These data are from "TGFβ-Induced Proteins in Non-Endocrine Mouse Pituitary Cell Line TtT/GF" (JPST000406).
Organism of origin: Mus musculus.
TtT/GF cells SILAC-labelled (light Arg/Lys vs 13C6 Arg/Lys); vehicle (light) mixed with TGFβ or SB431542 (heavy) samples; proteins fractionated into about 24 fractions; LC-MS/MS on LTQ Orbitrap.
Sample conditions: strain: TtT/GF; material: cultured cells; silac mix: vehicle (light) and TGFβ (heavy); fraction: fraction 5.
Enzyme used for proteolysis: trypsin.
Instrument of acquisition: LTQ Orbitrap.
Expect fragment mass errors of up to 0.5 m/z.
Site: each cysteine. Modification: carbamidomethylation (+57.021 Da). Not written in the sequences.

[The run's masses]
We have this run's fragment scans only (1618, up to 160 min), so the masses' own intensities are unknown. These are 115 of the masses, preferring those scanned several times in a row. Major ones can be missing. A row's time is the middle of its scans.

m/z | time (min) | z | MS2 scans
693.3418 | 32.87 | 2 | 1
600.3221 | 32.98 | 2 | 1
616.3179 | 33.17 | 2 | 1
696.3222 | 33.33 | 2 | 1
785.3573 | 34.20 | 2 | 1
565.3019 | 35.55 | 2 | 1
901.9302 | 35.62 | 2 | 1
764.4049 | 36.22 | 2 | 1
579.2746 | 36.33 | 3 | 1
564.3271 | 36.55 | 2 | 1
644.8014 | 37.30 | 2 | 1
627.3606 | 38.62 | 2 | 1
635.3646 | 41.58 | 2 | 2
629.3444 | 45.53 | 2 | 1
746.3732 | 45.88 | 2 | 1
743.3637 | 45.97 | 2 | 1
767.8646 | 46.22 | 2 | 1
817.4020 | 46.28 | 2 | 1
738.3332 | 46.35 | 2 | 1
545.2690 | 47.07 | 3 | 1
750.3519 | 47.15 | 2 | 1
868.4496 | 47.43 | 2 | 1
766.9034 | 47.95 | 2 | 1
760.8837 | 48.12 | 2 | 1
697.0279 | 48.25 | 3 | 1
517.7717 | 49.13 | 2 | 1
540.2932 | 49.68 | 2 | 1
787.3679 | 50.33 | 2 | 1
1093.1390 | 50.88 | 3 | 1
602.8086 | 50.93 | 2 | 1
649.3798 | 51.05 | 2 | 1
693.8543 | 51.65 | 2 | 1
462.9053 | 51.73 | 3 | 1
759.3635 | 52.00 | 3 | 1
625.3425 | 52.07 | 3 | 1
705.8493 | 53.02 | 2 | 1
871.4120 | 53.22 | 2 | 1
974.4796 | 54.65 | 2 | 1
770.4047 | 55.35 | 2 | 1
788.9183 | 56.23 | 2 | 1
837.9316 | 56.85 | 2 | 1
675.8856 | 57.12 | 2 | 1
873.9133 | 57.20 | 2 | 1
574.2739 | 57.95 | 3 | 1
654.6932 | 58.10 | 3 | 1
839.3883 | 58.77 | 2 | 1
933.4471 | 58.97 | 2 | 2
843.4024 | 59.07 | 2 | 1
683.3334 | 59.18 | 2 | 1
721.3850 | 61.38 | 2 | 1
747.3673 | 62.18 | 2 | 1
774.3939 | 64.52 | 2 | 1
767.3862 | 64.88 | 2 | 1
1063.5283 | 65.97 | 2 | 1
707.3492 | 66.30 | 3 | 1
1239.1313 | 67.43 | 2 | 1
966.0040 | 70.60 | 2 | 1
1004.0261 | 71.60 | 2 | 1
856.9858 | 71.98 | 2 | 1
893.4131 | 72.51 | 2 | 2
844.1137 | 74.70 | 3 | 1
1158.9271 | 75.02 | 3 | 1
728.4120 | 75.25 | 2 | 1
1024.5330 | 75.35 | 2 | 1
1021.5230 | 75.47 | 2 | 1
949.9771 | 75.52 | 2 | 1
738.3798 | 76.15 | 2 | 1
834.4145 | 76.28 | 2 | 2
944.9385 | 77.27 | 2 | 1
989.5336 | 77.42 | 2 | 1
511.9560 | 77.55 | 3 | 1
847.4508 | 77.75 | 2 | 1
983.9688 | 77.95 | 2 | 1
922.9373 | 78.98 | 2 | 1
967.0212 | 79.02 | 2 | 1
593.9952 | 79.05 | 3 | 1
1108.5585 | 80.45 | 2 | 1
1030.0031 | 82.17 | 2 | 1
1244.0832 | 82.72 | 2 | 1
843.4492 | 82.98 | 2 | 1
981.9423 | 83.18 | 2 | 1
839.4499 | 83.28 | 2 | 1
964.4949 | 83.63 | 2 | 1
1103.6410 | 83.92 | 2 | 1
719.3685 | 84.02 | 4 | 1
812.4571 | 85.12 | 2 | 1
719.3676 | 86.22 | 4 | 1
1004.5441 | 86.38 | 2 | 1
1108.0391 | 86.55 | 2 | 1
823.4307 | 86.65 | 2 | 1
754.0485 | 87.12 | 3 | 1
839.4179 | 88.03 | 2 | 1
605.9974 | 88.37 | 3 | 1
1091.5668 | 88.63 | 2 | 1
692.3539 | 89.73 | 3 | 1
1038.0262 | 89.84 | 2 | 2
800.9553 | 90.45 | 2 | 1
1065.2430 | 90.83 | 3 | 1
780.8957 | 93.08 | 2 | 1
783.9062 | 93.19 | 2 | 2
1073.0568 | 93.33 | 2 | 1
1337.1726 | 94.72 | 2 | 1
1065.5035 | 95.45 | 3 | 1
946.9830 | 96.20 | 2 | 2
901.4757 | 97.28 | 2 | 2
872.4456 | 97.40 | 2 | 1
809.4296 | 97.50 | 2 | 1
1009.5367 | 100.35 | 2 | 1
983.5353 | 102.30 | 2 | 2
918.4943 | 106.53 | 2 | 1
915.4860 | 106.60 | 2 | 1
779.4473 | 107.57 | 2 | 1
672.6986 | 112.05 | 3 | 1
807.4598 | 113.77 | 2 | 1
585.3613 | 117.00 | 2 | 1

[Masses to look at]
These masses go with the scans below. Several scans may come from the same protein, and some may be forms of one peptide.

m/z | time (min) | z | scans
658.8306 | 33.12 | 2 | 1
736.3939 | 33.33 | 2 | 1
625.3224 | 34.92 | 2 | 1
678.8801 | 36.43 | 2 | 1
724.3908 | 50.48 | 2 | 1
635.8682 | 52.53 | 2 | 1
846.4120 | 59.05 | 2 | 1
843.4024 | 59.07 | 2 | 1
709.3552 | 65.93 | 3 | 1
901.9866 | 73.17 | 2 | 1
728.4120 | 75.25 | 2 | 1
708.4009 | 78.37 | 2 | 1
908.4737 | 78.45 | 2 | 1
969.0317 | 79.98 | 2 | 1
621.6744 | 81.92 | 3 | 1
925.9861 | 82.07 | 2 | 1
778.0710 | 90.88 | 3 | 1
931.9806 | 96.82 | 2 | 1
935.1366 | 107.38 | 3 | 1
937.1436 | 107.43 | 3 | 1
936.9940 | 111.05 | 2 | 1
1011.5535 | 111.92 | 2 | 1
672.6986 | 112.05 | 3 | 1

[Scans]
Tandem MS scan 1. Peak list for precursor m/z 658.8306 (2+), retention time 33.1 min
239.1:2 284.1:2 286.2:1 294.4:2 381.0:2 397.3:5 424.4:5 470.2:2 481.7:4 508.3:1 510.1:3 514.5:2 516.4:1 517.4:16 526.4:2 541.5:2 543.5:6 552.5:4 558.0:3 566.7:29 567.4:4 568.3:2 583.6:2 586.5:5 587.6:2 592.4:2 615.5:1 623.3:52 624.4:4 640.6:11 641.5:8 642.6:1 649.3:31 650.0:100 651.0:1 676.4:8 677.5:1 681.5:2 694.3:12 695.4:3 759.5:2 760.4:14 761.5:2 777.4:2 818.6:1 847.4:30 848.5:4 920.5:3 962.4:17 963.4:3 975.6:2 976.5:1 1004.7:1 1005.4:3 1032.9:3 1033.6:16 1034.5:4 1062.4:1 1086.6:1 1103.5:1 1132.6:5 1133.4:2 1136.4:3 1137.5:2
Best hit: ALVADSHPESER(+6) - 99%
From: Spectrin beta chain, non-erythrocytic 1 (Sptbn1, Q62261)
Fragment annotation:
239.1 2 ?
284.1 2 ?
286.2 1 ?
294.4 2 ?
381.0 2 ?
397.3 5 y3
424.4 5 y7^2+
470.2 2 ?
481.7 4 y8^2+
508.3 1 ?
510.1 3 ?
514.5 2 ?
516.4 1 ?
517.4 16 y9^2+
526.4 2 ?
541.5 2 ?
543.5 6 ?
552.5 4 ?
558.0 3 ?
566.7 29 y10^2+
567.4 4 ?
568.3 2 ?
583.6 2 ?
586.5 5 ?
587.6 2 ?
592.4 2 ?
615.5 1 ?
623.3 52 y5
624.4 4 y5 isotope
640.6 11 ?
641.5 8 ?
642.6 1 ?
649.3 31 ?
650.0 100 p-18^2+
651.0 1 ?
676.4 8 b7-18
677.5 1 b7-18 isotope
681.5 2 ?
694.3 12 b7
695.4 3 b7 isotope
759.5 2 ?
760.4 14 y6
761.5 2 y6 isotope
777.4 2 ?
818.6 1 ?
847.4 30 y7
848.5 4 y7 isotope
920.5 3 b9
962.4 17 y8
963.4 3 y8 isotope
975.6 2 ?
976.5 1 ?
1004.7 1 ?
1005.4 3 ?
1032.9 3 ?
1033.6 16 y9
1034.5 4 y9 isotope
1062.4 1 ?
1086.6 1 ?
1103.5 1 ?
1132.6 5 y10
1133.4 2 y10 isotope
1136.4 3 b11
1137.5 2 b11 isotope

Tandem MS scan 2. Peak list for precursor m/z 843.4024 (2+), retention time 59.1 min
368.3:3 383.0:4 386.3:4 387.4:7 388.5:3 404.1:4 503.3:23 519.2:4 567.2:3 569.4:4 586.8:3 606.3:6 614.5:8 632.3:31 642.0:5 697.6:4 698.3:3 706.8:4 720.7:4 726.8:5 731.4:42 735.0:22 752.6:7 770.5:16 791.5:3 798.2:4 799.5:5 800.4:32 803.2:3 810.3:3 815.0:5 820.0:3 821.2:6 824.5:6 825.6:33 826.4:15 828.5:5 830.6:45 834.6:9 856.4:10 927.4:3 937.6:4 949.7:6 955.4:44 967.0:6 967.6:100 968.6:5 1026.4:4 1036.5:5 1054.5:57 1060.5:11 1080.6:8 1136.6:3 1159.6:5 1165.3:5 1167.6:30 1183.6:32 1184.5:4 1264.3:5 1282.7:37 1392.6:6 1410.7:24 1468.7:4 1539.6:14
Best hit: GCWDSIHVVEVQEK - 99%
From: F-actin-capping protein subunit beta (Capzb, P47757)
Fragment annotation:
368.3 3 ?
383.0 4 ?
386.3 4 ?
387.4 7 ?
388.5 3 ?
404.1 4 b3
503.3 23 y4
519.2 4 b4
567.2 3 ?
569.4 4 ?
586.8 3 ?
606.3 6 b5
614.5 8 y5-18
632.3 31 y5
642.0 5 ?
697.6 4 ?
698.3 3 ?
706.8 4 ?
720.7 4 ?
726.8 5 ?
731.4 42 y6
735.0 22 y12^2+
752.6 7 ?
770.5 16 b13^2+
791.5 3 ?
798.2 4 ?
799.5 5 ?
800.4 32 ?
803.2 3 ?
810.3 3 ?
815.0 5 y13^2+
820.0 3 ?
821.2 6 ?
824.5 6 ?
825.6 33 ?
826.4 15 ?
828.5 5 a7
830.6 45 y7
834.6 9 p-18^2+
856.4 10 b7
927.4 3 ?
937.6 4 b8-18
949.7 6 y8-18
955.4 44 b8
967.0 6 ?
967.6 100 y8
968.6 5 y8 isotope
1026.4 4 ?
1036.5 5 b9-18
1054.5 57 b9
1060.5 11 ?
1080.6 8 y9
1136.6 3 ?
1159.6 5 ?
1165.3 5 ?
1167.6 30 y10
1183.6 32 b10
1184.5 4 b10 isotope
1264.3 5 ?
1282.7 37 y11
1392.6 6 b12-18
1410.7 24 b12
1468.7 4 y12
1539.6 14 b13

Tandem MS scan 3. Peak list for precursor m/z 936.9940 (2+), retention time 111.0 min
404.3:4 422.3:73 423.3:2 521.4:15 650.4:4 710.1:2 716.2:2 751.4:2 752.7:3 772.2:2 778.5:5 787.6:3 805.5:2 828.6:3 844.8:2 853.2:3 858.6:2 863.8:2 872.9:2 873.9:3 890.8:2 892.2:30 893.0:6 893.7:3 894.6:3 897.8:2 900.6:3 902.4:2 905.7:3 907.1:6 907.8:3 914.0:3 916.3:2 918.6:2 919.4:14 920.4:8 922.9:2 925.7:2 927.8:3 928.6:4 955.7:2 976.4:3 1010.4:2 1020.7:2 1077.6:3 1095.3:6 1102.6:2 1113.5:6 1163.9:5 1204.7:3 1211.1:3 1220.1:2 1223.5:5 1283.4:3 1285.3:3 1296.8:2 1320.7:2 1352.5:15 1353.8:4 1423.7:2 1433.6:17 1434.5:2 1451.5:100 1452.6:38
Best hit: TSFIQYLLEQEVPGSR(+6) - 90%
From: EH domain-containing protein 2 (Ehd2, Q8BH64)
Fragment annotation:
404.3 4 y4-18
422.3 73 y4
423.3 2 y4 isotope
521.4 15 y5
650.4 4 y6
710.1 2 ?
716.2 2 ?
751.4 2 ?
752.7 3 ?
772.2 2 ?
778.5 5 y7
787.6 3 ?
805.5 2 ?
828.6 3 ?
844.8 2 ?
853.2 3 b7
858.6 2 ?
863.8 2 ?
872.9 2 ?
873.9 3 ?
890.8 2 ?
892.2 30 ?
893.0 6 ?
893.7 3 ?
894.6 3 ?
897.8 2 ?
900.6 3 ?
902.4 2 ?
905.7 3 ?
907.1 6 ?
907.8 3 ?
914.0 3 ?
916.3 2 ?
918.6 2 ?
919.4 14 ?
920.4 8 ?
922.9 2 ?
925.7 2 ?
927.8 3 ?
928.6 4 ?
955.7 2 ?
976.4 3 ?
1010.4 2 ?
1020.7 2 y9
1077.6 3 b9-18
1095.3 6 b9
1102.6 2 ?
1113.5 6 ?
1163.9 5 ?
1204.7 3 ?
1211.1 3 ?
1220.1 2 ?
1223.5 5 b10
1283.4 3 ?
1285.3 3 ?
1296.8 2 y11
1320.7 2 ?
1352.5 15 b11
1353.8 4 ?
1423.7 2 ?
1433.6 17 b12-18
1434.5 2 ?
1451.5 100 b12
1452.6 38 b12 isotope

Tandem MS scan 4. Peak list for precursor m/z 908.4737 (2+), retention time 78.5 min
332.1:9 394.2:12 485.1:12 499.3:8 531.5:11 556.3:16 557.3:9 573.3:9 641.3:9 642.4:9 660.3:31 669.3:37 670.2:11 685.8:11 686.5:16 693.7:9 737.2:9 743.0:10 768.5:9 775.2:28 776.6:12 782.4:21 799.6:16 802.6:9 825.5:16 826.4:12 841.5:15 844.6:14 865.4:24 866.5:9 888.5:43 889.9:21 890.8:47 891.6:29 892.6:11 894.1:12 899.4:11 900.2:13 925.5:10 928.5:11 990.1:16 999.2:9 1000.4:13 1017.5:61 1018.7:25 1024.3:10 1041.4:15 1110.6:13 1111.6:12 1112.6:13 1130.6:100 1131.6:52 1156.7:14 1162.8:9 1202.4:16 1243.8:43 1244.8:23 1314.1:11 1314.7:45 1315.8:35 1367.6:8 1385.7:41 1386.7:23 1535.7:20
Best hit: CGNVAAILELDEHLQK(+6) - 99%
From: Serine/threonine-protein phosphatase 4 catalytic subunit (Ppp4c, P97470)
Fragment annotation:
332.1 9 b3
394.2 12 y3
485.1 12 b5-17
499.3 8 ?
531.5 11 y4
556.3 16 ?
557.3 9 ?
573.3 9 b6
641.3 9 ?
642.4 9 y5-18
660.3 31 y5
669.3 37 b7-17
670.2 11 b7-17 isotope
685.8 11 ?
686.5 16 b7
693.7 9 y12^2+
737.2 9 ?
743.0 10 y13^2+
768.5 9 b14^2+
775.2 28 y6
776.6 12 ?
782.4 21 b8-17
799.6 16 ?
802.6 9 ?
825.5 16 ?
826.4 12 ?
841.5 15 ?
844.6 14 ?
865.4 24 ?
866.5 9 ?
888.5 43 y7
889.9 21 ?
890.8 47 ?
891.6 29 ?
892.6 11 ?
894.1 12 ?
899.4 11 p-18^2+
900.2 13 ?
925.5 10 ?
928.5 11 b9
990.1 16 ?
999.2 9 ?
1000.4 13 y8-17
1017.5 61 y8
1018.7 25 ?
1024.3 10 ?
1041.4 15 b10
1110.6 13 ?
1111.6 12 ?
1112.6 13 y9-18
1130.6 100 y9
1131.6 52 y9 isotope
1156.7 14 b11
1162.8 9 ?
1202.4 16 ?
1243.8 43 y10
1244.8 23 y10 isotope
1314.1 11 ?
1314.7 45 y11
1315.8 35 y11 isotope
1367.6 8 ?
1385.7 41 y12
1386.7 23 y12 isotope
1535.7 20 b14

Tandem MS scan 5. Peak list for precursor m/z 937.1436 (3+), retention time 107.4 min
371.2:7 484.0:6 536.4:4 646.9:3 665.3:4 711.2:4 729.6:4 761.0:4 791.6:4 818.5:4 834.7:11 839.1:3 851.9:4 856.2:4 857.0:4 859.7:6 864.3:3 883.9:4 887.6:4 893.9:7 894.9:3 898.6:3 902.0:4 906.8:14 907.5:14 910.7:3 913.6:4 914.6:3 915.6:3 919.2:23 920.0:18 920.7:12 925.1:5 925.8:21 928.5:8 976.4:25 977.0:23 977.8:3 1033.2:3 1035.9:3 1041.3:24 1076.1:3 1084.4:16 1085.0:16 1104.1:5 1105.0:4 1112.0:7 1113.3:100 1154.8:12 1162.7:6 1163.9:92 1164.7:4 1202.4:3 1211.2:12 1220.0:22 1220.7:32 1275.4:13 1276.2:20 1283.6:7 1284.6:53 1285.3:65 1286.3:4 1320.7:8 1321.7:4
Best hit: LQELTGSEGQVFMENVTQLLQSSHK(+6) - 99%
From: Anamorsin (Ciapin1, Q8WTY4)
Fragment annotation:
371.2 7 b3
484.0 6 ?
536.4 4 ?
646.9 3 ?
665.3 4 ?
711.2 4 ?
729.6 4 ?
761.0 4 y13^2+
791.6 4 ?
818.5 4 y7
834.7 11 y14^2+
839.1 3 ?
851.9 4 ?
856.2 4 ?
857.0 4 ?
859.7 6 ?
864.3 3 ?
883.9 4 y15^2+
887.6 4 ?
893.9 7 ?
894.9 3 ?
898.6 3 ?
902.0 4 ?
906.8 14 ?
907.5 14 ?
910.7 3 ?
913.6 4 ?
914.6 3 ?
915.6 3 b9
919.2 23 ?
920.0 18 ?
920.7 12 ?
925.1 5 ?
925.8 21 ?
928.5 8 y8-18
976.4 25 y17^2+
977.0 23 ?
977.8 3 ?
1033.2 3 ?
1035.9 3 ?
1041.3 24 y18^2+
1076.1 3 ?
1084.4 16 y19^2+
1085.0 16 ?
1104.1 5 ?
1105.0 4 ?
1112.0 7 ?
1113.3 100 y20^2+
1154.8 12 y21-18^2+
1162.7 6 ?
1163.9 92 y21^2+
1164.7 4 ?
1202.4 3 ?
1211.2 12 y22-18^2+
1220.0 22 y22^2+
1220.7 32 ?
1275.4 13 ?
1276.2 20 ?
1283.6 7 ?
1284.6 53 y23^2+
1285.3 65 ?
1286.3 4 ?
1320.7 8 ?
1321.7 4 ?

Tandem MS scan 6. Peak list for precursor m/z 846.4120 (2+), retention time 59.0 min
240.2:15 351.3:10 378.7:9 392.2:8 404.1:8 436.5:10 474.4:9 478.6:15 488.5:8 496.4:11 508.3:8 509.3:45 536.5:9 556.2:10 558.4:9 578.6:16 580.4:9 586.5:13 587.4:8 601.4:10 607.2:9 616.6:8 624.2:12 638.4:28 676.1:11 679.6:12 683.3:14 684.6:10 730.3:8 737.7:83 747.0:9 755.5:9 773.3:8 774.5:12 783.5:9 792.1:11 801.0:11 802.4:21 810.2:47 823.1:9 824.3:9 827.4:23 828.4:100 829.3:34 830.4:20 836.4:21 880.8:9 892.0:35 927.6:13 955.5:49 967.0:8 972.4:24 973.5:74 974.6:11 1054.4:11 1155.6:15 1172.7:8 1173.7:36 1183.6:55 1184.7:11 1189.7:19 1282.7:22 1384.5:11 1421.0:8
Relative to scan 2, the neutral mass is about 6.02 Da heavier. Shared peaks include that scan's b3, b8, b9 and b10. Shifted by that mass: scan 2's y4 to 509.3, y5 to 638.4, y7 to 836.4, y8 to 973.5, y10 to 1173.7.
Best hit: GCWDSIHVVEVQEK(+6) - 99%
From: F-actin-capping protein subunit beta (Capzb, P47757)
Fragment annotation:
240.2 15 ?
351.3 10 ?
378.7 9 ?
392.2 8 y3-18
404.1 8 b3
436.5 10 ?
474.4 9 ?
478.6 15 ?
488.5 8 ?
496.4 11 ?
508.3 8 ?
509.3 45 y4
536.5 9 ?
556.2 10 ?
558.4 9 ?
578.6 16 ?
580.4 9 ?
586.5 13 ?
587.4 8 ?
601.4 10 ?
607.2 9 ?
616.6 8 ?
624.2 12 ?
638.4 28 y5
676.1 11 ?
679.6 12 ?
683.3 14 ?
684.6 10 ?
730.3 8 ?
737.7 83 y6 or y12^2+
747.0 9 ?
755.5 9 ?
773.3 8 ?
774.5 12 ?
783.5 9 ?
792.1 11 ?
801.0 11 ?
802.4 21 ?
810.2 47 ?
823.1 9 ?
824.3 9 ?
827.4 23 ?
828.4 100 ?
829.3 34 ?
830.4 20 ?
836.4 21 y7
880.8 9 ?
892.0 35 ?
927.6 13 ?
955.5 49 b8
967.0 8 ?
972.4 24 ?
973.5 74 y8
974.6 11 y8 isotope
1054.4 11 b9
1155.6 15 y10-18 or a10
1172.7 8 ?
1173.7 36 y10
1183.6 55 b10
1184.7 11 b10 isotope
1189.7 19 ?
1282.7 22 b11
1384.5 11 ?
1421.0 8 ?

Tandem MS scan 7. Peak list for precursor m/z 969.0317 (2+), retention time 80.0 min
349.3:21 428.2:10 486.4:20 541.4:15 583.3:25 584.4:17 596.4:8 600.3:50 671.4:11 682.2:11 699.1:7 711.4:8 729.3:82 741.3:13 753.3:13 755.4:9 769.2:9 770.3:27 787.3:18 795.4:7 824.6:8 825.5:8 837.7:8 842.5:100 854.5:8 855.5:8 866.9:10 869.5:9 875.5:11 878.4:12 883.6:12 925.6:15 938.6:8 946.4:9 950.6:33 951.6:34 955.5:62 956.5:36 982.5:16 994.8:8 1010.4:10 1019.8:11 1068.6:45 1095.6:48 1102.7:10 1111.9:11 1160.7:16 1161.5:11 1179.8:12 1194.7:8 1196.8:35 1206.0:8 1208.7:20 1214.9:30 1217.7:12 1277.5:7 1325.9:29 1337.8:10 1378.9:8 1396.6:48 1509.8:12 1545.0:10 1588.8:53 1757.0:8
Best hit: AVQEIAEQLLLENHPAR(+6) - 99%
From: Dystonin (Dst, Q91ZU6)
Fragment annotation:
349.3 21 y3
428.2 10 b4
486.4 20 y4
541.4 15 b5
583.3 25 y5-17
584.4 17 ?
596.4 8 ?
600.3 50 y5
671.4 11 ?
682.2 11 ?
699.1 7 y12^2+
711.4 8 y6-18
729.3 82 y6
741.3 13 b7
753.3 13 ?
755.4 9 y13^2+
769.2 9 ?
770.3 27 ?
787.3 18 ?
795.4 7 b14^2+
824.6 8 y7-18
825.5 8 y7-17
837.7 8 ?
842.5 100 y7
854.5 8 ?
855.5 8 ?
866.9 10 ?
869.5 9 b8
875.5 11 ?
878.4 12 ?
883.6 12 ?
925.6 15 ?
938.6 8 y8-17
946.4 9 ?
950.6 33 ?
951.6 34 ?
955.5 62 y8
956.5 36 y8 isotope
982.5 16 b9
994.8 8 ?
1010.4 10 ?
1019.8 11 ?
1068.6 45 y9
1095.6 48 b10
1102.7 10 ?
1111.9 11 ?
1160.7 16 ?
1161.5 11 ?
1179.8 12 ?
1194.7 8 ?
1196.8 35 y10
1206.0 8 ?
1208.7 20 b11
1214.9 30 ?
1217.7 12 ?
1277.5 7 ?
1325.9 29 ?
1337.8 10 b12
1378.9 8 ?
1396.6 48 y12
1509.8 12 y13
1545.0 10 ?
1588.8 53 b14
1757.0 8 b16

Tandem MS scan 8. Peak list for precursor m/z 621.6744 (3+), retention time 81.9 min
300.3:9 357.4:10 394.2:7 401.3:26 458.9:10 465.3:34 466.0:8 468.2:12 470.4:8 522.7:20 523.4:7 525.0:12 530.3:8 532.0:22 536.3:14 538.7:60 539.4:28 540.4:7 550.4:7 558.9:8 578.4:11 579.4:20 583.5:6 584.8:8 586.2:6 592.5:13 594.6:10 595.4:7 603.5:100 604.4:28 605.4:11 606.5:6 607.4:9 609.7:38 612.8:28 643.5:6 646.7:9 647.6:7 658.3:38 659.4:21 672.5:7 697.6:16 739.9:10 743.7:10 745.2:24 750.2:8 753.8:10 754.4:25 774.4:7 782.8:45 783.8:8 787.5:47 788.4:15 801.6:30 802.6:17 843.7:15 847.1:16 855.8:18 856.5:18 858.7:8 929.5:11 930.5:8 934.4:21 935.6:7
Best hit: VR(+6)PAELEQFESTIGFK(+6) - 99%
From: Band 4.1-like protein 2 (Epb41l2, O70318)
Fragment annotation:
300.3 9 y2
357.4 10 ?
394.2 7 y7^2+
401.3 26 b7^2+
458.9 10 ?
465.3 34 b8^2+
466.0 8 ?
468.2 12 ?
470.4 8 y4
522.7 20 ?
523.4 7 ?
525.0 12 ?
530.3 8 ?
532.0 22 y9^2+
536.3 14 ?
538.7 60 b9^2+
539.4 28 ?
540.4 7 ?
550.4 7 ?
558.9 8 ?
578.4 11 ?
579.4 20 ?
583.5 6 ?
584.8 8 ?
586.2 6 ?
592.5 13 ?
594.6 10 ?
595.4 7 ?
603.5 100 b10^2+
604.4 28 ?
605.4 11 ?
606.5 6 ?
607.4 9 ?
609.7 38 ?
612.8 28 ?
643.5 6 ?
646.7 9 b11^2+
647.6 7 ?
658.3 38 y6
659.4 21 y6 isotope
672.5 7 b6
697.6 16 b12^2+
739.9 10 ?
743.7 10 ?
745.2 24 ?
750.2 8 ?
753.8 10 ?
754.4 25 b13^2+
774.4 7 ?
782.8 45 b14^2+
783.8 8 ?
787.5 47 y7
788.4 15 y7 isotope
801.6 30 y14^2+ or b7
802.6 17 ?
843.7 15 ?
847.1 16 ?
855.8 18 b15^2+
856.5 18 ?
858.7 8 ?
929.5 11 b8
930.5 8 b8 isotope
934.4 21 y8
935.6 7 y8 isotope

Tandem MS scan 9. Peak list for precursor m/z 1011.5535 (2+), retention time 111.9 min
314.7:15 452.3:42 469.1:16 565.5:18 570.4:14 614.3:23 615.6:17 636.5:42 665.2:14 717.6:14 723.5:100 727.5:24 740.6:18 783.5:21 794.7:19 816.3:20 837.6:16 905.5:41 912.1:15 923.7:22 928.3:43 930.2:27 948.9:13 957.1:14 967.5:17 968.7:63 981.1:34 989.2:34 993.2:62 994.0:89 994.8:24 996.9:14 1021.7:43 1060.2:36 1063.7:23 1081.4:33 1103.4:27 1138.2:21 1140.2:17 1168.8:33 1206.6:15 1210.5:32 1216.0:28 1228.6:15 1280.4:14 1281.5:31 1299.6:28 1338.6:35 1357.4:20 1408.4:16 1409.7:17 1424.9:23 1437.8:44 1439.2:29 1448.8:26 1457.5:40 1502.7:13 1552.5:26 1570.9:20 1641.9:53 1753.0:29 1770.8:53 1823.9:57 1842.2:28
Best hit: VLTVTAVQENLMSALAEAR(+6) - 99%
From: Trifunctional purine biosynthetic protein adenosine-3 (Gart, Q64737)
Fragment annotation:
314.7 15 ?
452.3 42 y4
469.1 16 ?
565.5 18 y5
570.4 14 ?
614.3 23 ?
615.6 17 ?
636.5 42 y6
665.2 14 ?
717.6 14 ?
723.5 100 y7
727.5 24 ?
740.6 18 ?
783.5 21 ?
794.7 19 b8-18
816.3 20 ?
837.6 16 y8-17
905.5 41 y17^2+
912.1 15 ?
923.7 22 b9-18
928.3 43 ?
930.2 27 ?
948.9 13 ?
957.1 14 ?
967.5 17 y9
968.7 63 ?
981.1 34 ?
989.2 34 ?
993.2 62 ?
994.0 89 ?
994.8 24 ?
996.9 14 ?
1021.7 43 ?
1060.2 36 ?
1063.7 23 y10-18
1081.4 33 y10
1103.4 27 ?
1138.2 21 ?
1140.2 17 ?
1168.8 33 b11
1206.6 15 ?
1210.5 32 y11
1216.0 28 ?
1228.6 15 ?
1280.4 14 ?
1281.5 31 ?
1299.6 28 b12
1338.6 35 y12
1357.4 20 ?
1408.4 16 ?
1409.7 17 ?
1424.9 23 ?
1437.8 44 y13
1439.2 29 ?
1448.8 26 ?
1457.5 40 ?
1502.7 13 ?
1552.5 26 ?
1570.9 20 b15
1641.9 53 b16
1753.0 29 b17-18
1770.8 53 b17
1823.9 57 ?
1842.2 28 b18

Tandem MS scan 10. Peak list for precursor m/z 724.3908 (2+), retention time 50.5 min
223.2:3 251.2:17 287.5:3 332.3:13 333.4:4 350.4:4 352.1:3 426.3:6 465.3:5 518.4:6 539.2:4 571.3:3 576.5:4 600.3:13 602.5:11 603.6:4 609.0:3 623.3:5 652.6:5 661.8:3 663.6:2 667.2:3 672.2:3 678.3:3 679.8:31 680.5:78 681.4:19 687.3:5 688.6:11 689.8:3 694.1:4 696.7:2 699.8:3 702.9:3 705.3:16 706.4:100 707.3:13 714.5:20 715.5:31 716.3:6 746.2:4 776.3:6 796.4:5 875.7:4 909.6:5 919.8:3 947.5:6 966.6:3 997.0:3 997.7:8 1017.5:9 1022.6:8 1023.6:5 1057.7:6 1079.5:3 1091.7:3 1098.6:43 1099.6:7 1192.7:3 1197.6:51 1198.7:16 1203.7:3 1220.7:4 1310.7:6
Best hit: HLVTSEELISEGK(+6) - 99%
From: ADP-sugar pyrophosphatase (Nudt5, Q9JKX6)
Fragment annotation:
223.2 3 a2
251.2 17 b2
287.5 3 ?
332.3 13 b3-18
333.4 4 ?
350.4 4 b3
352.1 3 ?
426.3 6 y4
465.3 5 ?
518.4 6 ?
539.2 4 y5
571.3 3 ?
576.5 4 ?
600.3 13 ?
602.5 11 ?
603.6 4 ?
609.0 3 ?
623.3 5 ?
652.6 5 y6
661.8 3 ?
663.6 2 ?
667.2 3 b6
672.2 3 ?
678.3 3 ?
679.8 31 ?
680.5 78 ?
681.4 19 ?
687.3 5 ?
688.6 11 ?
689.8 3 ?
694.1 4 ?
696.7 2 ?
699.8 3 ?
702.9 3 ?
705.3 16 ?
706.4 100 ?
707.3 13 ?
714.5 20 ?
715.5 31 p-18^2+
716.3 6 ?
746.2 4 ?
776.3 6 ?
796.4 5 b7
875.7 4 ?
909.6 5 b8
919.8 3 ?
947.5 6 ?
966.6 3 ?
997.0 3 ?
997.7 8 y9
1017.5 9 ?
1022.6 8 b9
1023.6 5 b9 isotope
1057.7 6 ?
1079.5 3 ?
1091.7 3 b10-18
1098.6 43 y10
1099.6 7 y10 isotope
1192.7 3 ?
1197.6 51 y11
1198.7 16 y11 isotope
1203.7 3 ?
1220.7 4 b11-18
1310.7 6 y12

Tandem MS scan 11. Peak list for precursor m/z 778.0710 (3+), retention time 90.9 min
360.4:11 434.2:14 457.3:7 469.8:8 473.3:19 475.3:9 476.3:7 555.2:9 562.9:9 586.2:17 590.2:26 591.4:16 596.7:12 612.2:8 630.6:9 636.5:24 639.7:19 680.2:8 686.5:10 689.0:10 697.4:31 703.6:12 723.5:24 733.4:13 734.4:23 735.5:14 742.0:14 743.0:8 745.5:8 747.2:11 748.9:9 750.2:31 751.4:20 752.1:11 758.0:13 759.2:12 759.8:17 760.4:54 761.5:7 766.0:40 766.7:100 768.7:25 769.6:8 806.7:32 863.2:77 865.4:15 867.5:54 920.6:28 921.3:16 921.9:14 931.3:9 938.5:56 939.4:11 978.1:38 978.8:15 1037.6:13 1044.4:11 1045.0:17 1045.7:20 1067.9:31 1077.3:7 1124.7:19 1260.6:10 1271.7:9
Best hit: QDK(+6)DDIINIFSVASGHLYER(+6) - 99%
From: UDP-glucose:glycoprotein glucosyltransferase 1 (Uggt1, Q6P5E4)
Fragment annotation:
360.4 11 ?
434.2 14 ?
457.3 7 ?
469.8 8 y8^2+
473.3 19 y3
475.3 9 ?
476.3 7 ?
555.2 9 ?
562.9 9 y10^2+
586.2 17 y4
590.2 26 b5-18
591.4 16 ?
596.7 12 ?
612.2 8 ?
630.6 9 ?
636.5 24 y11^2+
639.7 19 ?
680.2 8 ?
686.5 10 ?
689.0 10 b12-18^2+
697.4 31 y18^3+
703.6 12 ?
723.5 24 y5
733.4 13 b13^2+
734.4 23 ?
735.5 14 ?
742.0 14 ?
743.0 8 ?
745.5 8 ?
747.2 11 ?
748.9 9 ?
750.2 31 y13^2+
751.4 20 ?
752.1 11 ?
758.0 13 ?
759.2 12 ?
759.8 17 ?
760.4 54 ?
761.5 7 ?
766.0 40 ?
766.7 100 ?
768.7 25 ?
769.6 8 ?
806.7 32 y14^2+
863.2 77 y15^2+
865.4 15 ?
867.5 54 y7
920.6 28 ?
921.3 16 ?
921.9 14 ?
931.3 9 ?
938.5 56 y8
939.4 11 y8 isotope
978.1 38 y17^2+
978.8 15 ?
1037.6 13 y9
1044.4 11 ?
1045.0 17 y18^2+
1045.7 20 ?
1067.9 31 ?
1077.3 7 ?
1124.7 19 y10
1260.6 10 ?
1271.7 9 y11

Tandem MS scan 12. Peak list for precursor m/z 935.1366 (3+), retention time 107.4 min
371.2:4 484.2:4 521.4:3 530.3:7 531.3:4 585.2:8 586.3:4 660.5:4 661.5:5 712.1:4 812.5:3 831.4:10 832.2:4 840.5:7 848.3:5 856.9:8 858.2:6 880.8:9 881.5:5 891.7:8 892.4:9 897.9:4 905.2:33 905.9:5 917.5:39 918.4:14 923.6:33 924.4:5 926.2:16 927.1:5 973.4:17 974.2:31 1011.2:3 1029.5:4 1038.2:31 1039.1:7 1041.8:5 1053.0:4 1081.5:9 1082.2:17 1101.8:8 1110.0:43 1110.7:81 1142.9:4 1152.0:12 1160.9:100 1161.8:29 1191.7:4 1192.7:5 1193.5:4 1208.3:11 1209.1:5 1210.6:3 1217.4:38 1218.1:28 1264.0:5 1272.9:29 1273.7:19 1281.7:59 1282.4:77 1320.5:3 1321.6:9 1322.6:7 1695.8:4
Compared with scan 5, this peptide measures about 6.02 Da lighter. Shifted by that mass, divided by the ion's charge: that scan's y7 to 812.5, y14^2+ to 831.4, y15^2+ to 880.8, y17^2+ to 973.4, y18^2+ to 1038.2.
Best hit: LQELTGSEGQVFMENVTQLLQSSHK - 99%
From: Anamorsin (Ciapin1, Q8WTY4)
Fragment annotation:
371.2 4 ?
484.2 4 b4
521.4 3 y9^2+
530.3 7 ?
531.3 4 ?
585.2 8 b5
586.3 4 ?
660.5 4 ?
661.5 5 ?
712.1 4 ?
812.5 3 y7
831.4 10 y14^2+
832.2 4 ?
840.5 7 b8-18
848.3 5 ?
856.9 8 ?
858.2 6 ?
880.8 9 y15^2+
881.5 5 ?
891.7 8 y24-18^3+
892.4 9 ?
897.9 4 ?
905.2 33 ?
905.9 5 ?
917.5 39 ?
918.4 14 ?
923.6 33 b17-18^2+ or y8-17
924.4 5 ?
926.2 16 ?
927.1 5 ?
973.4 17 y17^2+
974.2 31 ?
1011.2 3 ?
1029.5 4 ?
1038.2 31 y18^2+
1039.1 7 ?
1041.8 5 ?
1053.0 4 b19^2+
1081.5 9 y19^2+
1082.2 17 ?
1101.8 8 ?
1110.0 43 y20^2+ or b20^2+
1110.7 81 ?
1142.9 4 ?
1152.0 12 y21-17^2+ or y21-18^2+
1160.9 100 y21^2+
1161.8 29 ?
1191.7 4 ?
1192.7 5 ?
1193.5 4 ?
1208.3 11 b22-18^2+ or y22-18^2+
1209.1 5 ?
1210.6 3 ?
1217.4 38 y22^2+ or b22^2+
1218.1 28 ?
1264.0 5 ?
1272.9 29 y23-18^2+ or y23-17^2+
1273.7 19 ?
1281.7 59 y23^2+
1282.4 77 ?
1320.5 3 ?
1321.6 9 ?
1322.6 7 ?
1695.8 4 ?

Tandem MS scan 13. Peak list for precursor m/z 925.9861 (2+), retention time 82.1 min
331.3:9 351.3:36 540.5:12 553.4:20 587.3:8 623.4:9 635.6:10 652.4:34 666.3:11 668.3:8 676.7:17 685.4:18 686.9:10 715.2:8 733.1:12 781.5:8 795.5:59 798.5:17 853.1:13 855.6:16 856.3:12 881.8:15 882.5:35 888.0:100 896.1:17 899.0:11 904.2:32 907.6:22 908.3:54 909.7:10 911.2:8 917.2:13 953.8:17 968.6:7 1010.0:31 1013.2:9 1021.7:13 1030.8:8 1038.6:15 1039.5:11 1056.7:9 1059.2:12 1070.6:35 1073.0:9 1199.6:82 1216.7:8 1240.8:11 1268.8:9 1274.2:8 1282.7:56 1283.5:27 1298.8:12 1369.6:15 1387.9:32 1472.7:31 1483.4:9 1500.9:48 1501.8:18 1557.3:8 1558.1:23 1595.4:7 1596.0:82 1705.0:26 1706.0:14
Best hit: VRPAELEQFESTIGFK - 99%
From: Band 4.1-like protein 2 (Epb41l2, O70318)
Fragment annotation:
331.3 9 ?
351.3 36 y3
540.5 12 ?
553.4 20 b5
587.3 8 ?
623.4 9 ?
635.6 10 ?
652.4 34 y6
666.3 11 b6
668.3 8 ?
676.7 17 ?
685.4 18 ?
686.9 10 ?
715.2 8 ?
733.1 12 ?
781.5 8 y7
795.5 59 b7
798.5 17 y14^2+
853.1 13 b15^2+
855.6 16 ?
856.3 12 ?
881.8 15 ?
882.5 35 ?
888.0 100 ?
896.1 17 ?
899.0 11 ?
904.2 32 ?
907.6 22 ?
908.3 54 ?
909.7 10 ?
911.2 8 ?
917.2 13 p-18^2+
953.8 17 ?
968.6 7 ?
1010.0 31 ?
1013.2 9 ?
1021.7 13 ?
1030.8 8 ?
1038.6 15 y9-18
1039.5 11 y9-18 isotope
1056.7 9 y9
1059.2 12 ?
1070.6 35 b9
1073.0 9 ?
1199.6 82 b10
1216.7 8 ?
1240.8 11 ?
1268.8 9 b11-18
1274.2 8 ?
1282.7 56 ?
1283.5 27 ?
1298.8 12 y11
1369.6 15 b12-18
1387.9 32 b12
1472.7 31 ?
1483.4 9 ?
1500.9 48 b13
1501.8 18 b13 isotope
1557.3 8 ?
1558.1 23 b14
1595.4 7 ?
1596.0 82 y14
1705.0 26 b15
1706.0 14 b15 isotope

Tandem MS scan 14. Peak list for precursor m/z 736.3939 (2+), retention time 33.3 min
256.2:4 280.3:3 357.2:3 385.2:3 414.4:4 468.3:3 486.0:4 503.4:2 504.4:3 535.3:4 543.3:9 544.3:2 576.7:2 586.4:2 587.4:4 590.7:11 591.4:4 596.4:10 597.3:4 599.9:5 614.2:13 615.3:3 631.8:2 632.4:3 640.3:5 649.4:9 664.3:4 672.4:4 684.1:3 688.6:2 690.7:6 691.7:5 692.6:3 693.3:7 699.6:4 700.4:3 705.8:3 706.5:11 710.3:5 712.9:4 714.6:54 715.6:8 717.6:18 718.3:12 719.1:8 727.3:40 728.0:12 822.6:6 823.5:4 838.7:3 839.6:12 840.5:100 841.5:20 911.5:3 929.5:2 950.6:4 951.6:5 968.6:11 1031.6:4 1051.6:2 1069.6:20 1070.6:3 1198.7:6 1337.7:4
Best hit: SSVETQPAEEVR(+6)K(+6) - 99%
From: Band 4.1-like protein 2 (Epb41l2, O70318)
Fragment annotation:
256.2 4 b3-18
280.3 3 ?
357.2 3 ?
385.2 3 b4-18
414.4 4 y3
468.3 3 ?
486.0 4 ?
503.4 2 ?
504.4 3 b5
535.3 4 y9^2+
543.3 9 y4
544.3 2 y4 isotope
576.7 2 ?
586.4 2 ?
587.4 4 ?
590.7 11 ?
591.4 4 ?
596.4 10 ?
597.3 4 ?
599.9 5 y10^2+
614.2 13 b6-18
615.3 3 ?
631.8 2 ?
632.4 3 b6
640.3 5 ?
649.4 9 y11^2+
664.3 4 ?
672.4 4 y5
684.1 3 ?
688.6 2 ?
690.7 6 ?
691.7 5 ?
692.6 3 ?
693.3 7 ?
699.6 4 ?
700.4 3 ?
705.8 3 ?
706.5 11 ?
710.3 5 ?
712.9 4 ?
714.6 54 ?
715.6 8 ?
717.6 18 ?
718.3 12 ?
719.1 8 ?
727.3 40 p-18^2+
728.0 12 ?
822.6 6 y7-18
823.5 4 ?
838.7 3 ?
839.6 12 ?
840.5 100 y7
841.5 20 y7 isotope
911.5 3 b9-18
929.5 2 b9
950.6 4 y8-18
951.6 5 y8-17
968.6 11 y8
1031.6 4 ?
1051.6 2 y9-18
1069.6 20 y9
1070.6 3 y9 isotope
1198.7 6 y10
1337.7 4 ?

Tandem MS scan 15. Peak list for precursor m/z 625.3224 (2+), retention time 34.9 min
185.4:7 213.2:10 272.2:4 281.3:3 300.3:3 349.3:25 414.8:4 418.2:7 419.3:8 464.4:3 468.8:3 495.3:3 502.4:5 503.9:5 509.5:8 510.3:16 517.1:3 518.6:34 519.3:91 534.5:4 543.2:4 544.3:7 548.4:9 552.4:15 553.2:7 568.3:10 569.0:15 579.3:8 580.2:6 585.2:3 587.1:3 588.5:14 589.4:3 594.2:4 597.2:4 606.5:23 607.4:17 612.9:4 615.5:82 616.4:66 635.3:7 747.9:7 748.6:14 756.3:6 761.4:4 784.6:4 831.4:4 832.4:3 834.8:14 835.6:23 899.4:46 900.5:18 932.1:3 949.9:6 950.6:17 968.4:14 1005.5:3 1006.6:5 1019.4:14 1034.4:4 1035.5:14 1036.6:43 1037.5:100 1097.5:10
Best hit: LVSDSLSEHEK(+6) - 99%
From: Zinc finger RNA-binding protein (Zfr, O88532)
Fragment annotation:
185.4 7 a2
213.2 10 b2
272.2 4 a3
281.3 3 ?
300.3 3 b3
349.3 25 ?
414.8 4 ?
418.2 7 ?
419.3 8 y3
464.4 3 ?
468.8 3 ?
495.3 3 ?
502.4 5 b5
503.9 5 ?
509.5 8 ?
510.3 16 y9-18^2+
517.1 3 ?
518.6 34 ?
519.3 91 y9^2+
534.5 4 ?
543.2 4 ?
544.3 7 ?
548.4 9 y4
552.4 15 ?
553.2 7 ?
568.3 10 ?
569.0 15 y10^2+
579.3 8 ?
580.2 6 ?
585.2 3 ?
587.1 3 ?
588.5 14 ?
589.4 3 ?
594.2 4 ?
597.2 4 ?
606.5 23 ?
607.4 17 ?
612.9 4 ?
615.5 82 b6
616.4 66 ?
635.3 7 y5
747.9 7 ?
748.6 14 y6
756.3 6 ?
761.4 4 ?
784.6 4 ?
831.4 4 b8
832.4 3 ?
834.8 14 ?
835.6 23 y7
899.4 46 ?
900.5 18 ?
932.1 3 ?
949.9 6 ?
950.6 17 y8
968.4 14 b9
1005.5 3 ?
1006.6 5 ?
1019.4 14 ?
1034.4 4 ?
1035.5 14 ?
1036.6 43 ?
1037.5 100 y9
1097.5 10 b10

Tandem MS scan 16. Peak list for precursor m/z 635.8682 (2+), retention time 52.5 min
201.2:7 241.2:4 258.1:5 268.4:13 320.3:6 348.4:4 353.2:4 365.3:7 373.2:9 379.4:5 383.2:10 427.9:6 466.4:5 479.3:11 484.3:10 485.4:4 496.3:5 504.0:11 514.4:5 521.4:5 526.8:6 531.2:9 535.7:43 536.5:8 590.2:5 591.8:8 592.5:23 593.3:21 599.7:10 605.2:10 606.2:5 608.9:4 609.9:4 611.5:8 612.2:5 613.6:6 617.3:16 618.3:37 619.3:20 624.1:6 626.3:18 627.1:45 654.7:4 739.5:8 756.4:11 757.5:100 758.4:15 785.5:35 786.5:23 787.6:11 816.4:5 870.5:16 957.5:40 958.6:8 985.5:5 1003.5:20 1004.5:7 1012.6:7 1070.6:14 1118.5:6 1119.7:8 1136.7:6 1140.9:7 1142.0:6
Best hit: SLLSLPEK(+6)EDK(+6) - 99%
From: Cell division cycle and apoptosis regulator protein 1 (Ccar1, Q8CH18)
Fragment annotation:
201.2 7 b2
241.2 4 ?
258.1 5 ?
268.4 13 y2
320.3 6 ?
348.4 4 ?
353.2 4 ?
365.3 7 ?
373.2 9 a4
379.4 5 ?
383.2 10 b4-18
427.9 6 ?
466.4 5 ?
479.3 11 y8^2+
484.3 10 ?
485.4 4 ?
496.3 5 b5-18
504.0 11 ?
514.4 5 ?
521.4 5 ?
526.8 6 ?
531.2 9 y4
535.7 43 y9^2+
536.5 8 ?
590.2 5 ?
591.8 8 ?
592.5 23 y10^2+
593.3 21 ?
599.7 10 ?
605.2 10 ?
606.2 5 ?
608.9 4 ?
609.9 4 ?
611.5 8 b6
612.2 5 ?
613.6 6 ?
617.3 16 ?
618.3 37 ?
619.3 20 ?
624.1 6 ?
626.3 18 ?
627.1 45 p-18^2+
654.7 4 ?
739.5 8 y6-18
756.4 11 ?
757.5 100 y6
758.4 15 y6 isotope
785.5 35 ?
786.5 23 ?
787.6 11 ?
816.4 5 ?
870.5 16 y7
957.5 40 y8
958.6 8 y8 isotope
985.5 5 b9-18
1003.5 20 b9
1004.5 7 b9 isotope
1012.6 7 ?
1070.6 14 y9
1118.5 6 b10
1119.7 8 ?
1136.7 6 ?
1140.9 7 ?
1142.0 6 ?

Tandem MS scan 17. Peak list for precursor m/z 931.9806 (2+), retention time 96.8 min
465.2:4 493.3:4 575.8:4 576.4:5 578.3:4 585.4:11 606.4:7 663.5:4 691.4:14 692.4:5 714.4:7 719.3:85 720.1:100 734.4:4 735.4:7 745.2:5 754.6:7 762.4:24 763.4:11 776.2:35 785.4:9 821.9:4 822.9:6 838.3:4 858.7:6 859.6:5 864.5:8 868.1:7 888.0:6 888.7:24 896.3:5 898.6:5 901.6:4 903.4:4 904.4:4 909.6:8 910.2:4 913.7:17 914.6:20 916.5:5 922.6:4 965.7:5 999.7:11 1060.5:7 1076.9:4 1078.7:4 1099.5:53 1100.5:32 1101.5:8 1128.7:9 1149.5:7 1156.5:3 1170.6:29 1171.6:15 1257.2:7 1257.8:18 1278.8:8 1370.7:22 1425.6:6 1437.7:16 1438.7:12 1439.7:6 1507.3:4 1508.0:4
Best hit: GANLHLEETLAEFWAR(+6) - 99%
From: Glypican-1 (Gpc1, Q9QZF2)
Fragment annotation:
465.2 4 ?
493.3 4 b5
575.8 4 ?
576.4 5 ?
578.3 4 ?
585.4 11 y4
606.4 7 b6
663.5 4 ?
691.4 14 ?
692.4 5 ?
714.4 7 y5
719.3 85 ?
720.1 100 ?
734.4 4 ?
735.4 7 b7
745.2 5 ?
754.6 7 y12^2+
762.4 24 ?
763.4 11 ?
776.2 35 ?
785.4 9 y6
821.9 4 ?
822.9 6 ?
838.3 4 ?
858.7 6 ?
859.6 5 ?
864.5 8 b8
868.1 7 y14^2+
888.0 6 ?
888.7 24 ?
896.3 5 ?
898.6 5 y7
901.6 4 ?
903.4 4 ?
904.4 4 ?
909.6 8 ?
910.2 4 ?
913.7 17 ?
914.6 20 ?
916.5 5 ?
922.6 4 ?
965.7 5 b9
999.7 11 y8
1060.5 7 b10-18
1076.9 4 ?
1078.7 4 b10
1099.5 53 ?
1100.5 32 ?
1101.5 8 ?
1128.7 9 y9
1149.5 7 ?
1156.5 3 ?
1170.6 29 ?
1171.6 15 ?
1257.2 7 ?
1257.8 18 y10
1278.8 8 b12
1370.7 22 y11
1425.6 6 ?
1437.7 16 ?
1438.7 12 ?
1439.7 6 ?
1507.3 4 ?
1508.0 4 y12

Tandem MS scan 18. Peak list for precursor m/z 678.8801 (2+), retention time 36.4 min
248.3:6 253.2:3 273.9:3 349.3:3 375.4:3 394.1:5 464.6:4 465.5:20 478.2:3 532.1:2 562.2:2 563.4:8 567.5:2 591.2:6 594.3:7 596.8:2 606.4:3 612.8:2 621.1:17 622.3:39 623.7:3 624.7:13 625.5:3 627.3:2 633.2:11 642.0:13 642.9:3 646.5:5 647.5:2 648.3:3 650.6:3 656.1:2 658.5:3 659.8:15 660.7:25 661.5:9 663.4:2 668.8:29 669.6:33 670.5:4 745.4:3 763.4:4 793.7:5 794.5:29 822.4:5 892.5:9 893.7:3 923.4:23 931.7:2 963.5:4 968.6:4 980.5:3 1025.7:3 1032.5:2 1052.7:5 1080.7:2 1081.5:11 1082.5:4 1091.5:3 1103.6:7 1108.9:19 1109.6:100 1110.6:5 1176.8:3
Best hit: IK(+6)GEELSEANVR(+6) - 99%
From: Dynactin subunit 1 (Dctn1, O08788)
Fragment annotation:
248.3 6 b2
253.2 3 ?
273.9 3 ?
349.3 3 ?
375.4 3 ?
394.1 5 ?
464.6 4 ?
465.5 20 y4
478.2 3 ?
532.1 2 ?
562.2 2 ?
563.4 8 b5
567.5 2 ?
591.2 6 ?
594.3 7 y5
596.8 2 ?
606.4 3 ?
612.8 2 ?
621.1 17 ?
622.3 39 y11^2+
623.7 3 ?
624.7 13 ?
625.5 3 ?
627.3 2 ?
633.2 11 ?
642.0 13 ?
642.9 3 ?
646.5 5 ?
647.5 2 ?
648.3 3 ?
650.6 3 ?
656.1 2 ?
658.5 3 b6-18
659.8 15 ?
660.7 25 ?
661.5 9 ?
663.4 2 y6-18
668.8 29 ?
669.6 33 p-18^2+
670.5 4 ?
745.4 3 b7-18
763.4 4 b7
793.7 5 ?
794.5 29 y7
822.4 5 ?
892.5 9 b8
893.7 3 b8 isotope
923.4 23 y8
931.7 2 ?
963.5 4 b9
968.6 4 ?
980.5 3 ?
1025.7 3 ?
1032.5 2 ?
1052.7 5 y9
1080.7 2 ?
1081.5 11 ?
1082.5 4 ?
1091.5 3 ?
1103.6 7 ?
1108.9 19 ?
1109.6 100 y10
1110.6 5 y10 isotope
1176.8 3 b11

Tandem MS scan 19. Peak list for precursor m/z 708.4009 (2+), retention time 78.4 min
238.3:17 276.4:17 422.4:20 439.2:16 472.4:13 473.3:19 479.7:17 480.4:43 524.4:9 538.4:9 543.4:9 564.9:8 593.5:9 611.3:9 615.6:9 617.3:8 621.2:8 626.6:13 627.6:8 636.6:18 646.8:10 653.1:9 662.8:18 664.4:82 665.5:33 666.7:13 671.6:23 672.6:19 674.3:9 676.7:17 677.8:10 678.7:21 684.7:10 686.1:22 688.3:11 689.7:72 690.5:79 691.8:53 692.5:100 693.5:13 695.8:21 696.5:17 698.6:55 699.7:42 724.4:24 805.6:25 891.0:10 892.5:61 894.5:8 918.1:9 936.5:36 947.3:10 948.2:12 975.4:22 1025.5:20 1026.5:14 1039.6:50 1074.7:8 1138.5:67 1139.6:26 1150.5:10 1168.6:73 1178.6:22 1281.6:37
Best hit: K(+6)IEFSLPDLEGR(+6) - 99%
From: 26S proteasome regulatory subunit 7 (Psmc2, P46471)
Fragment annotation:
238.3 17 y2
276.4 17 ?
422.4 20 ?
439.2 16 ?
472.4 13 ?
473.3 19 ?
479.7 17 ?
480.4 43 y4
524.4 9 b4
538.4 9 ?
543.4 9 ?
564.9 8 ?
593.5 9 ?
611.3 9 b5
615.6 9 ?
617.3 8 ?
621.2 8 ?
626.6 13 ?
627.6 8 ?
636.6 18 ?
646.8 10 ?
653.1 9 ?
662.8 18 ?
664.4 82 ?
665.5 33 ?
666.7 13 ?
671.6 23 ?
672.6 19 ?
674.3 9 y6-18
676.7 17 ?
677.8 10 ?
678.7 21 ?
684.7 10 ?
686.1 22 ?
688.3 11 ?
689.7 72 ?
690.5 79 ?
691.8 53 ?
692.5 100 y6
693.5 13 y6 isotope
695.8 21 ?
696.5 17 ?
698.6 55 ?
699.7 42 ?
724.4 24 b6
805.6 25 y7
891.0 10 ?
892.5 61 y8
894.5 8 ?
918.1 9 ?
936.5 36 b8
947.3 10 ?
948.2 12 ?
975.4 22 ?
1025.5 20 ?
1026.5 14 ?
1039.6 50 y9
1074.7 8 ?
1138.5 67 ?
1139.6 26 ?
1150.5 10 y10-18
1168.6 73 y10
1178.6 22 b10
1281.6 37 y11

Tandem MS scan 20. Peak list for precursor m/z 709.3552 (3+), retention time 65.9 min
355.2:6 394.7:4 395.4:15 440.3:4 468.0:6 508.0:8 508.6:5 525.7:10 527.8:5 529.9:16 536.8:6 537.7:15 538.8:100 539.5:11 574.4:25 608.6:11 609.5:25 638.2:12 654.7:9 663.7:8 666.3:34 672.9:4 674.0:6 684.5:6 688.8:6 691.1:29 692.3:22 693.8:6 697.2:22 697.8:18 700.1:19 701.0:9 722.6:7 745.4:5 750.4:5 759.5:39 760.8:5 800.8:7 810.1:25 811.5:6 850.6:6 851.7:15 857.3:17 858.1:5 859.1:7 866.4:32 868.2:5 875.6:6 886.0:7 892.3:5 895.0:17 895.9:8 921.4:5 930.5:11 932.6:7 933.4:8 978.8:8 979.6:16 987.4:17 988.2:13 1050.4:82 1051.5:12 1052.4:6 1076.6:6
Best hit: LFSSHDYEAPQEITLGANK(+6) - 99%
From: Peptidyl-prolyl cis-trans isomerase FKBP10 (Fkbp10, Q61576)
Fragment annotation:
355.2 6 ?
394.7 4 ?
395.4 15 y4
440.3 4 ?
468.0 6 ?
508.0 8 ?
508.6 5 ?
525.7 10 b9^2+
527.8 5 ?
529.9 16 y10-18^2+
536.8 6 ?
537.7 15 ?
538.8 100 y10^2+
539.5 11 ?
574.4 25 b10^2+ or y11^2+
608.6 11 ?
609.5 25 y6
638.2 12 ?
654.7 9 ?
663.7 8 ?
666.3 34 ?
672.9 4 ?
674.0 6 ?
684.5 6 ?
688.8 6 ?
691.1 29 ?
692.3 22 ?
693.8 6 ?
697.2 22 ?
697.8 18 ?
700.1 19 ?
701.0 9 ?
722.6 7 y7
745.4 5 ?
750.4 5 ?
759.5 39 b13^2+
760.8 5 ?
800.8 7 ?
810.1 25 b14^2+
811.5 6 ?
850.6 6 b7
851.7 15 y8
857.3 17 ?
858.1 5 ?
859.1 7 ?
866.4 32 b15^2+
868.2 5 ?
875.6 6 ?
886.0 7 ?
892.3 5 ?
895.0 17 b16^2+
895.9 8 ?
921.4 5 ?
930.5 11 b17^2+
932.6 7 ?
933.4 8 ?
978.8 8 ?
979.6 16 b8 or y9
987.4 17 b18^2+
988.2 13 ?
1050.4 82 b9
1051.5 12 b9 isotope
1052.4 6 ?
1076.6 6 y10

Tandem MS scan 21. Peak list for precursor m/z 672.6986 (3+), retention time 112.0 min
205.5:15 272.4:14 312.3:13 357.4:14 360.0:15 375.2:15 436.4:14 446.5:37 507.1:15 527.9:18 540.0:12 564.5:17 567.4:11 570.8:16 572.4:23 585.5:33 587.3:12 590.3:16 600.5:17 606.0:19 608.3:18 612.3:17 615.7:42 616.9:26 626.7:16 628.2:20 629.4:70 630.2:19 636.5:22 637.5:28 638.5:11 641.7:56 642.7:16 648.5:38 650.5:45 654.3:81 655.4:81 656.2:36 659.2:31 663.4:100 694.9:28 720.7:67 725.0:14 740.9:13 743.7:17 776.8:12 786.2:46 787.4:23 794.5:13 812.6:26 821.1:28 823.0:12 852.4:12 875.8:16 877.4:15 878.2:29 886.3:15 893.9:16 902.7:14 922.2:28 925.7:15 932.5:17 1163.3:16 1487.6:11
Best hit: VLTVTAVQENLMSALAEAR - 90%
From: Trifunctional purine biosynthetic protein adenosine-3 (Gart, Q64737)
Fragment annotation:
205.5 15 ?
272.4 14 ?
312.3 13 ?
357.4 14 ?
360.0 15 ?
375.2 15 y3
436.4 14 ?
446.5 37 y4
507.1 15 ?
527.9 18 ?
540.0 12 ?
564.5 17 ?
567.4 11 b6-18
570.8 16 ?
572.4 23 ?
585.5 33 b6
587.3 12 ?
590.3 16 ?
600.5 17 ?
606.0 19 ?
608.3 18 ?
612.3 17 ?
615.7 42 ?
616.9 26 ?
626.7 16 ?
628.2 20 ?
629.4 70 ?
630.2 19 ?
636.5 22 ?
637.5 28 ?
638.5 11 ?
641.7 56 b12-18^2+
642.7 16 ?
648.5 38 ?
650.5 45 b12^2+
654.3 81 ?
655.4 81 ?
656.2 36 ?
659.2 31 ?
663.4 100 ?
694.9 28 ?
720.7 67 b14-18^2+
725.0 14 ?
740.9 13 ?
743.7 17 ?
776.8 12 ?
786.2 46 b15^2+
787.4 23 ?
794.5 13 b8-18
812.6 26 b8
821.1 28 ?
823.0 12 ?
852.4 12 y16^2+
875.8 16 ?
877.4 15 ?
878.2 29 ?
886.3 15 b17^2+
893.9 16 ?
902.7 14 y17^2+
922.2 28 ?
925.7 15 ?
932.5 17 ?
1163.3 16 ?
1487.6 11 ?

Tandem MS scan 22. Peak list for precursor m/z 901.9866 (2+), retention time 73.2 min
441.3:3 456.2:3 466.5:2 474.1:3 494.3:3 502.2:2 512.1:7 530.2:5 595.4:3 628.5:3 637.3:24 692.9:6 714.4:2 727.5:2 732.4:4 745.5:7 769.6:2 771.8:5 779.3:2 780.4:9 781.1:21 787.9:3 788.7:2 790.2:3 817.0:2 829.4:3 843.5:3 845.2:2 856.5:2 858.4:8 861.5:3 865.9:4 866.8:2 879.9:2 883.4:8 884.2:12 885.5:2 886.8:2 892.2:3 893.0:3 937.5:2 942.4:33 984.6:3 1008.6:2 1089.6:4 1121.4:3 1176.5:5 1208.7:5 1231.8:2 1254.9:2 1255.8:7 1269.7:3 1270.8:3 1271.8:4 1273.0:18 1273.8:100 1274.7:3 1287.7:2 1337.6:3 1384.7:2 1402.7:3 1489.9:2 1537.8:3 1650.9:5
Best hit: IEASEPSFPLHESILK(+6) - 99%
From: Lamina-associated polypeptide 2, isoforms alpha/zeta (Tmpo, Q61033)
Fragment annotation:
441.3 3 ?
456.2 3 ?
466.5 2 ?
474.1 3 ?
494.3 3 ?
502.2 2 ?
512.1 7 b5-18
530.2 5 b5
595.4 3 y5
628.5 3 ?
637.3 24 y11^2+
692.9 6 ?
714.4 2 ?
727.5 2 ?
732.4 4 y6
745.5 7 y13^2+
769.6 2 ?
771.8 5 ?
779.3 2 ?
780.4 9 ?
781.1 21 y14^2+
787.9 3 ?
788.7 2 ?
790.2 3 ?
817.0 2 ?
829.4 3 ?
843.5 3 b8-18
845.2 2 ?
856.5 2 ?
858.4 8 ?
861.5 3 b8
865.9 4 ?
866.8 2 ?
879.9 2 ?
883.4 8 ?
884.2 12 ?
885.5 2 ?
886.8 2 ?
892.2 3 ?
893.0 3 ?
937.5 2 ?
942.4 33 y8
984.6 3 ?
1008.6 2 ?
1089.6 4 y9
1121.4 3 ?
1176.5 5 ?
1208.7 5 b11
1231.8 2 ?
1254.9 2 ?
1255.8 7 y11-18
1269.7 3 ?
1270.8 3 ?
1271.8 4 ?
1273.0 18 ?
1273.8 100 y11
1274.7 3 y11 isotope
1287.7 2 ?
1337.6 3 b12
1384.7 2 y12-18
1402.7 3 y12
1489.9 2 y13
1537.8 3 b14
1650.9 5 b15

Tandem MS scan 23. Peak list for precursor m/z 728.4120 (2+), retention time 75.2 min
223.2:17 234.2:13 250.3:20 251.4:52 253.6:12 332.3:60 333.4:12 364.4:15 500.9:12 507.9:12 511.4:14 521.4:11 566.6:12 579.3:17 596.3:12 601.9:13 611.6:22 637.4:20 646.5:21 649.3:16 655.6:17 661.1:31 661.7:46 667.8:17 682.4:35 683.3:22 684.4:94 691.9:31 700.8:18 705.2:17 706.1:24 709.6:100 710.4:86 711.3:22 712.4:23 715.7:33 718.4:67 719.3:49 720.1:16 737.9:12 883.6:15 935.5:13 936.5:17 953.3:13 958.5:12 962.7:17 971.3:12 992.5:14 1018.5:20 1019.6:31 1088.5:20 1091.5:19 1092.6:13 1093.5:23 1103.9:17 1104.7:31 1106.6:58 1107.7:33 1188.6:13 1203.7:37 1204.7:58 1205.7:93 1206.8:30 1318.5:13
Best hit: HLVSPEALDLLDK(+6) - 99%
From: Casein kinase II subunit alpha' (Csnk2a2, O54833)
Fragment annotation:
223.2 17 a2
234.2 13 ?
250.3 20 ?
251.4 52 b2
253.6 12 ?
332.3 60 b6^2+ or b3-18
333.4 12 ?
364.4 15 ?
500.9 12 ?
507.9 12 ?
511.4 14 ?
521.4 11 ?
566.6 12 ?
579.3 17 ?
596.3 12 ?
601.9 13 ?
611.6 22 ?
637.4 20 ?
646.5 21 ?
649.3 16 ?
655.6 17 ?
661.1 31 ?
661.7 46 ?
667.8 17 ?
682.4 35 ?
683.3 22 ?
684.4 94 ?
691.9 31 ?
700.8 18 ?
705.2 17 ?
706.1 24 ?
709.6 100 ?
710.4 86 ?
711.3 22 ?
712.4 23 ?
715.7 33 ?
718.4 67 ?
719.3 49 ?
720.1 16 ?
737.9 12 ?
883.6 15 ?
935.5 13 ?
936.5 17 ?
953.3 13 ?
958.5 12 ?
962.7 17 ?
971.3 12 ?
992.5 14 ?
1018.5 20 ?
1019.6 31 y9
1088.5 20 y10-18
1091.5 19 ?
1092.6 13 ?
1093.5 23 ?
1103.9 17 ?
1104.7 31 ?
1106.6 58 y10
1107.7 33 y10 isotope
1188.6 13 b11
1203.7 37 ?
1204.7 58 ?
1205.7 93 y11
1206.8 30 y11 isotope
1318.5 13 ?

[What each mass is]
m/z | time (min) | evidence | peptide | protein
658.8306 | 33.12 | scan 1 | ALVADSHPESER(+6) | Sptbn1
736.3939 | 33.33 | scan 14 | SSVETQPAEEVR(+6)K(+6) | Epb41l2
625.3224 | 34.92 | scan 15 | LVSDSLSEHEK(+6) | Zfr
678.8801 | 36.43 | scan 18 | IK(+6)GEELSEANVR(+6) | Dctn1
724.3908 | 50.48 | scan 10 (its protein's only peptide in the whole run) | HLVTSEELISEGK(+6) | Nudt5 (rests on one peptide)
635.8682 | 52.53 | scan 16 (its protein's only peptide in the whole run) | SLLSLPEK(+6)EDK(+6) | Ccar1 (rests on one peptide)
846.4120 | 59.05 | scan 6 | GCWDSIHVVEVQEK(+6) | Capzb
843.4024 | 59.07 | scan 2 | GCWDSIHVVEVQEK | Capzb
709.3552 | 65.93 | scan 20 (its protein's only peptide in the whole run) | LFSSHDYEAPQEITLGANK(+6) | Fkbp10 (rests on one peptide)
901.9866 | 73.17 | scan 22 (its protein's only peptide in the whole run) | IEASEPSFPLHESILK(+6) | Tmpo (rests on one peptide)
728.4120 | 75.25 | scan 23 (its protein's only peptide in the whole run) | HLVSPEALDLLDK(+6) | Csnk2a2 (rests on one peptide)
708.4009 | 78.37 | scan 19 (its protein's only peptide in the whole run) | K(+6)IEFSLPDLEGR(+6) | Psmc2 (rests on one peptide)
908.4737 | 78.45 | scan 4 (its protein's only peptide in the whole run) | CGNVAAILELDEHLQK(+6) | Ppp4c (rests on one peptide)
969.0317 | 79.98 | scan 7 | AVQEIAEQLLLENHPAR(+6) | Dst
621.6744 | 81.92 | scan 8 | VR(+6)PAELEQFESTIGFK(+6) | Epb41l2
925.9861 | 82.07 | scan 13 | VRPAELEQFESTIGFK | Epb41l2
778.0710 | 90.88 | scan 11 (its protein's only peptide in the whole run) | QDK(+6)DDIINIFSVASGHLYER(+6) | Uggt1 (rests on one peptide)
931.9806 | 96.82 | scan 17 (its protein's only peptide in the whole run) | GANLHLEETLAEFWAR(+6) | Gpc1 (rests on one peptide)
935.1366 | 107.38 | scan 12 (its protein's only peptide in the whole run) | LQELTGSEGQVFMENVTQLLQSSHK | Ciapin1 (rests on one peptide)
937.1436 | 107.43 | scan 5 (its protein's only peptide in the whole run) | LQELTGSEGQVFMENVTQLLQSSHK(+6) | Ciapin1 (rests on one peptide)
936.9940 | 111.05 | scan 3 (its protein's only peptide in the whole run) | TSFIQYLLEQEVPGSR(+6) | Ehd2 (rests on one peptide)
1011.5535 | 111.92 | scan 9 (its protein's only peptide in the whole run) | VLTVTAVQENLMSALAEAR(+6) | Gart (rests on one peptide)
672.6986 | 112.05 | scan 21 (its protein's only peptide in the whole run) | VLTVTAVQENLMSALAEAR | Gart (rests on one peptide)

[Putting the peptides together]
- Scans 8, 13 and 14: 2 peptides of Band 4.1-like protein 2 (Epb41l2, O70318). These scans cover residues 152-164 and 452-467 of its 988 residues.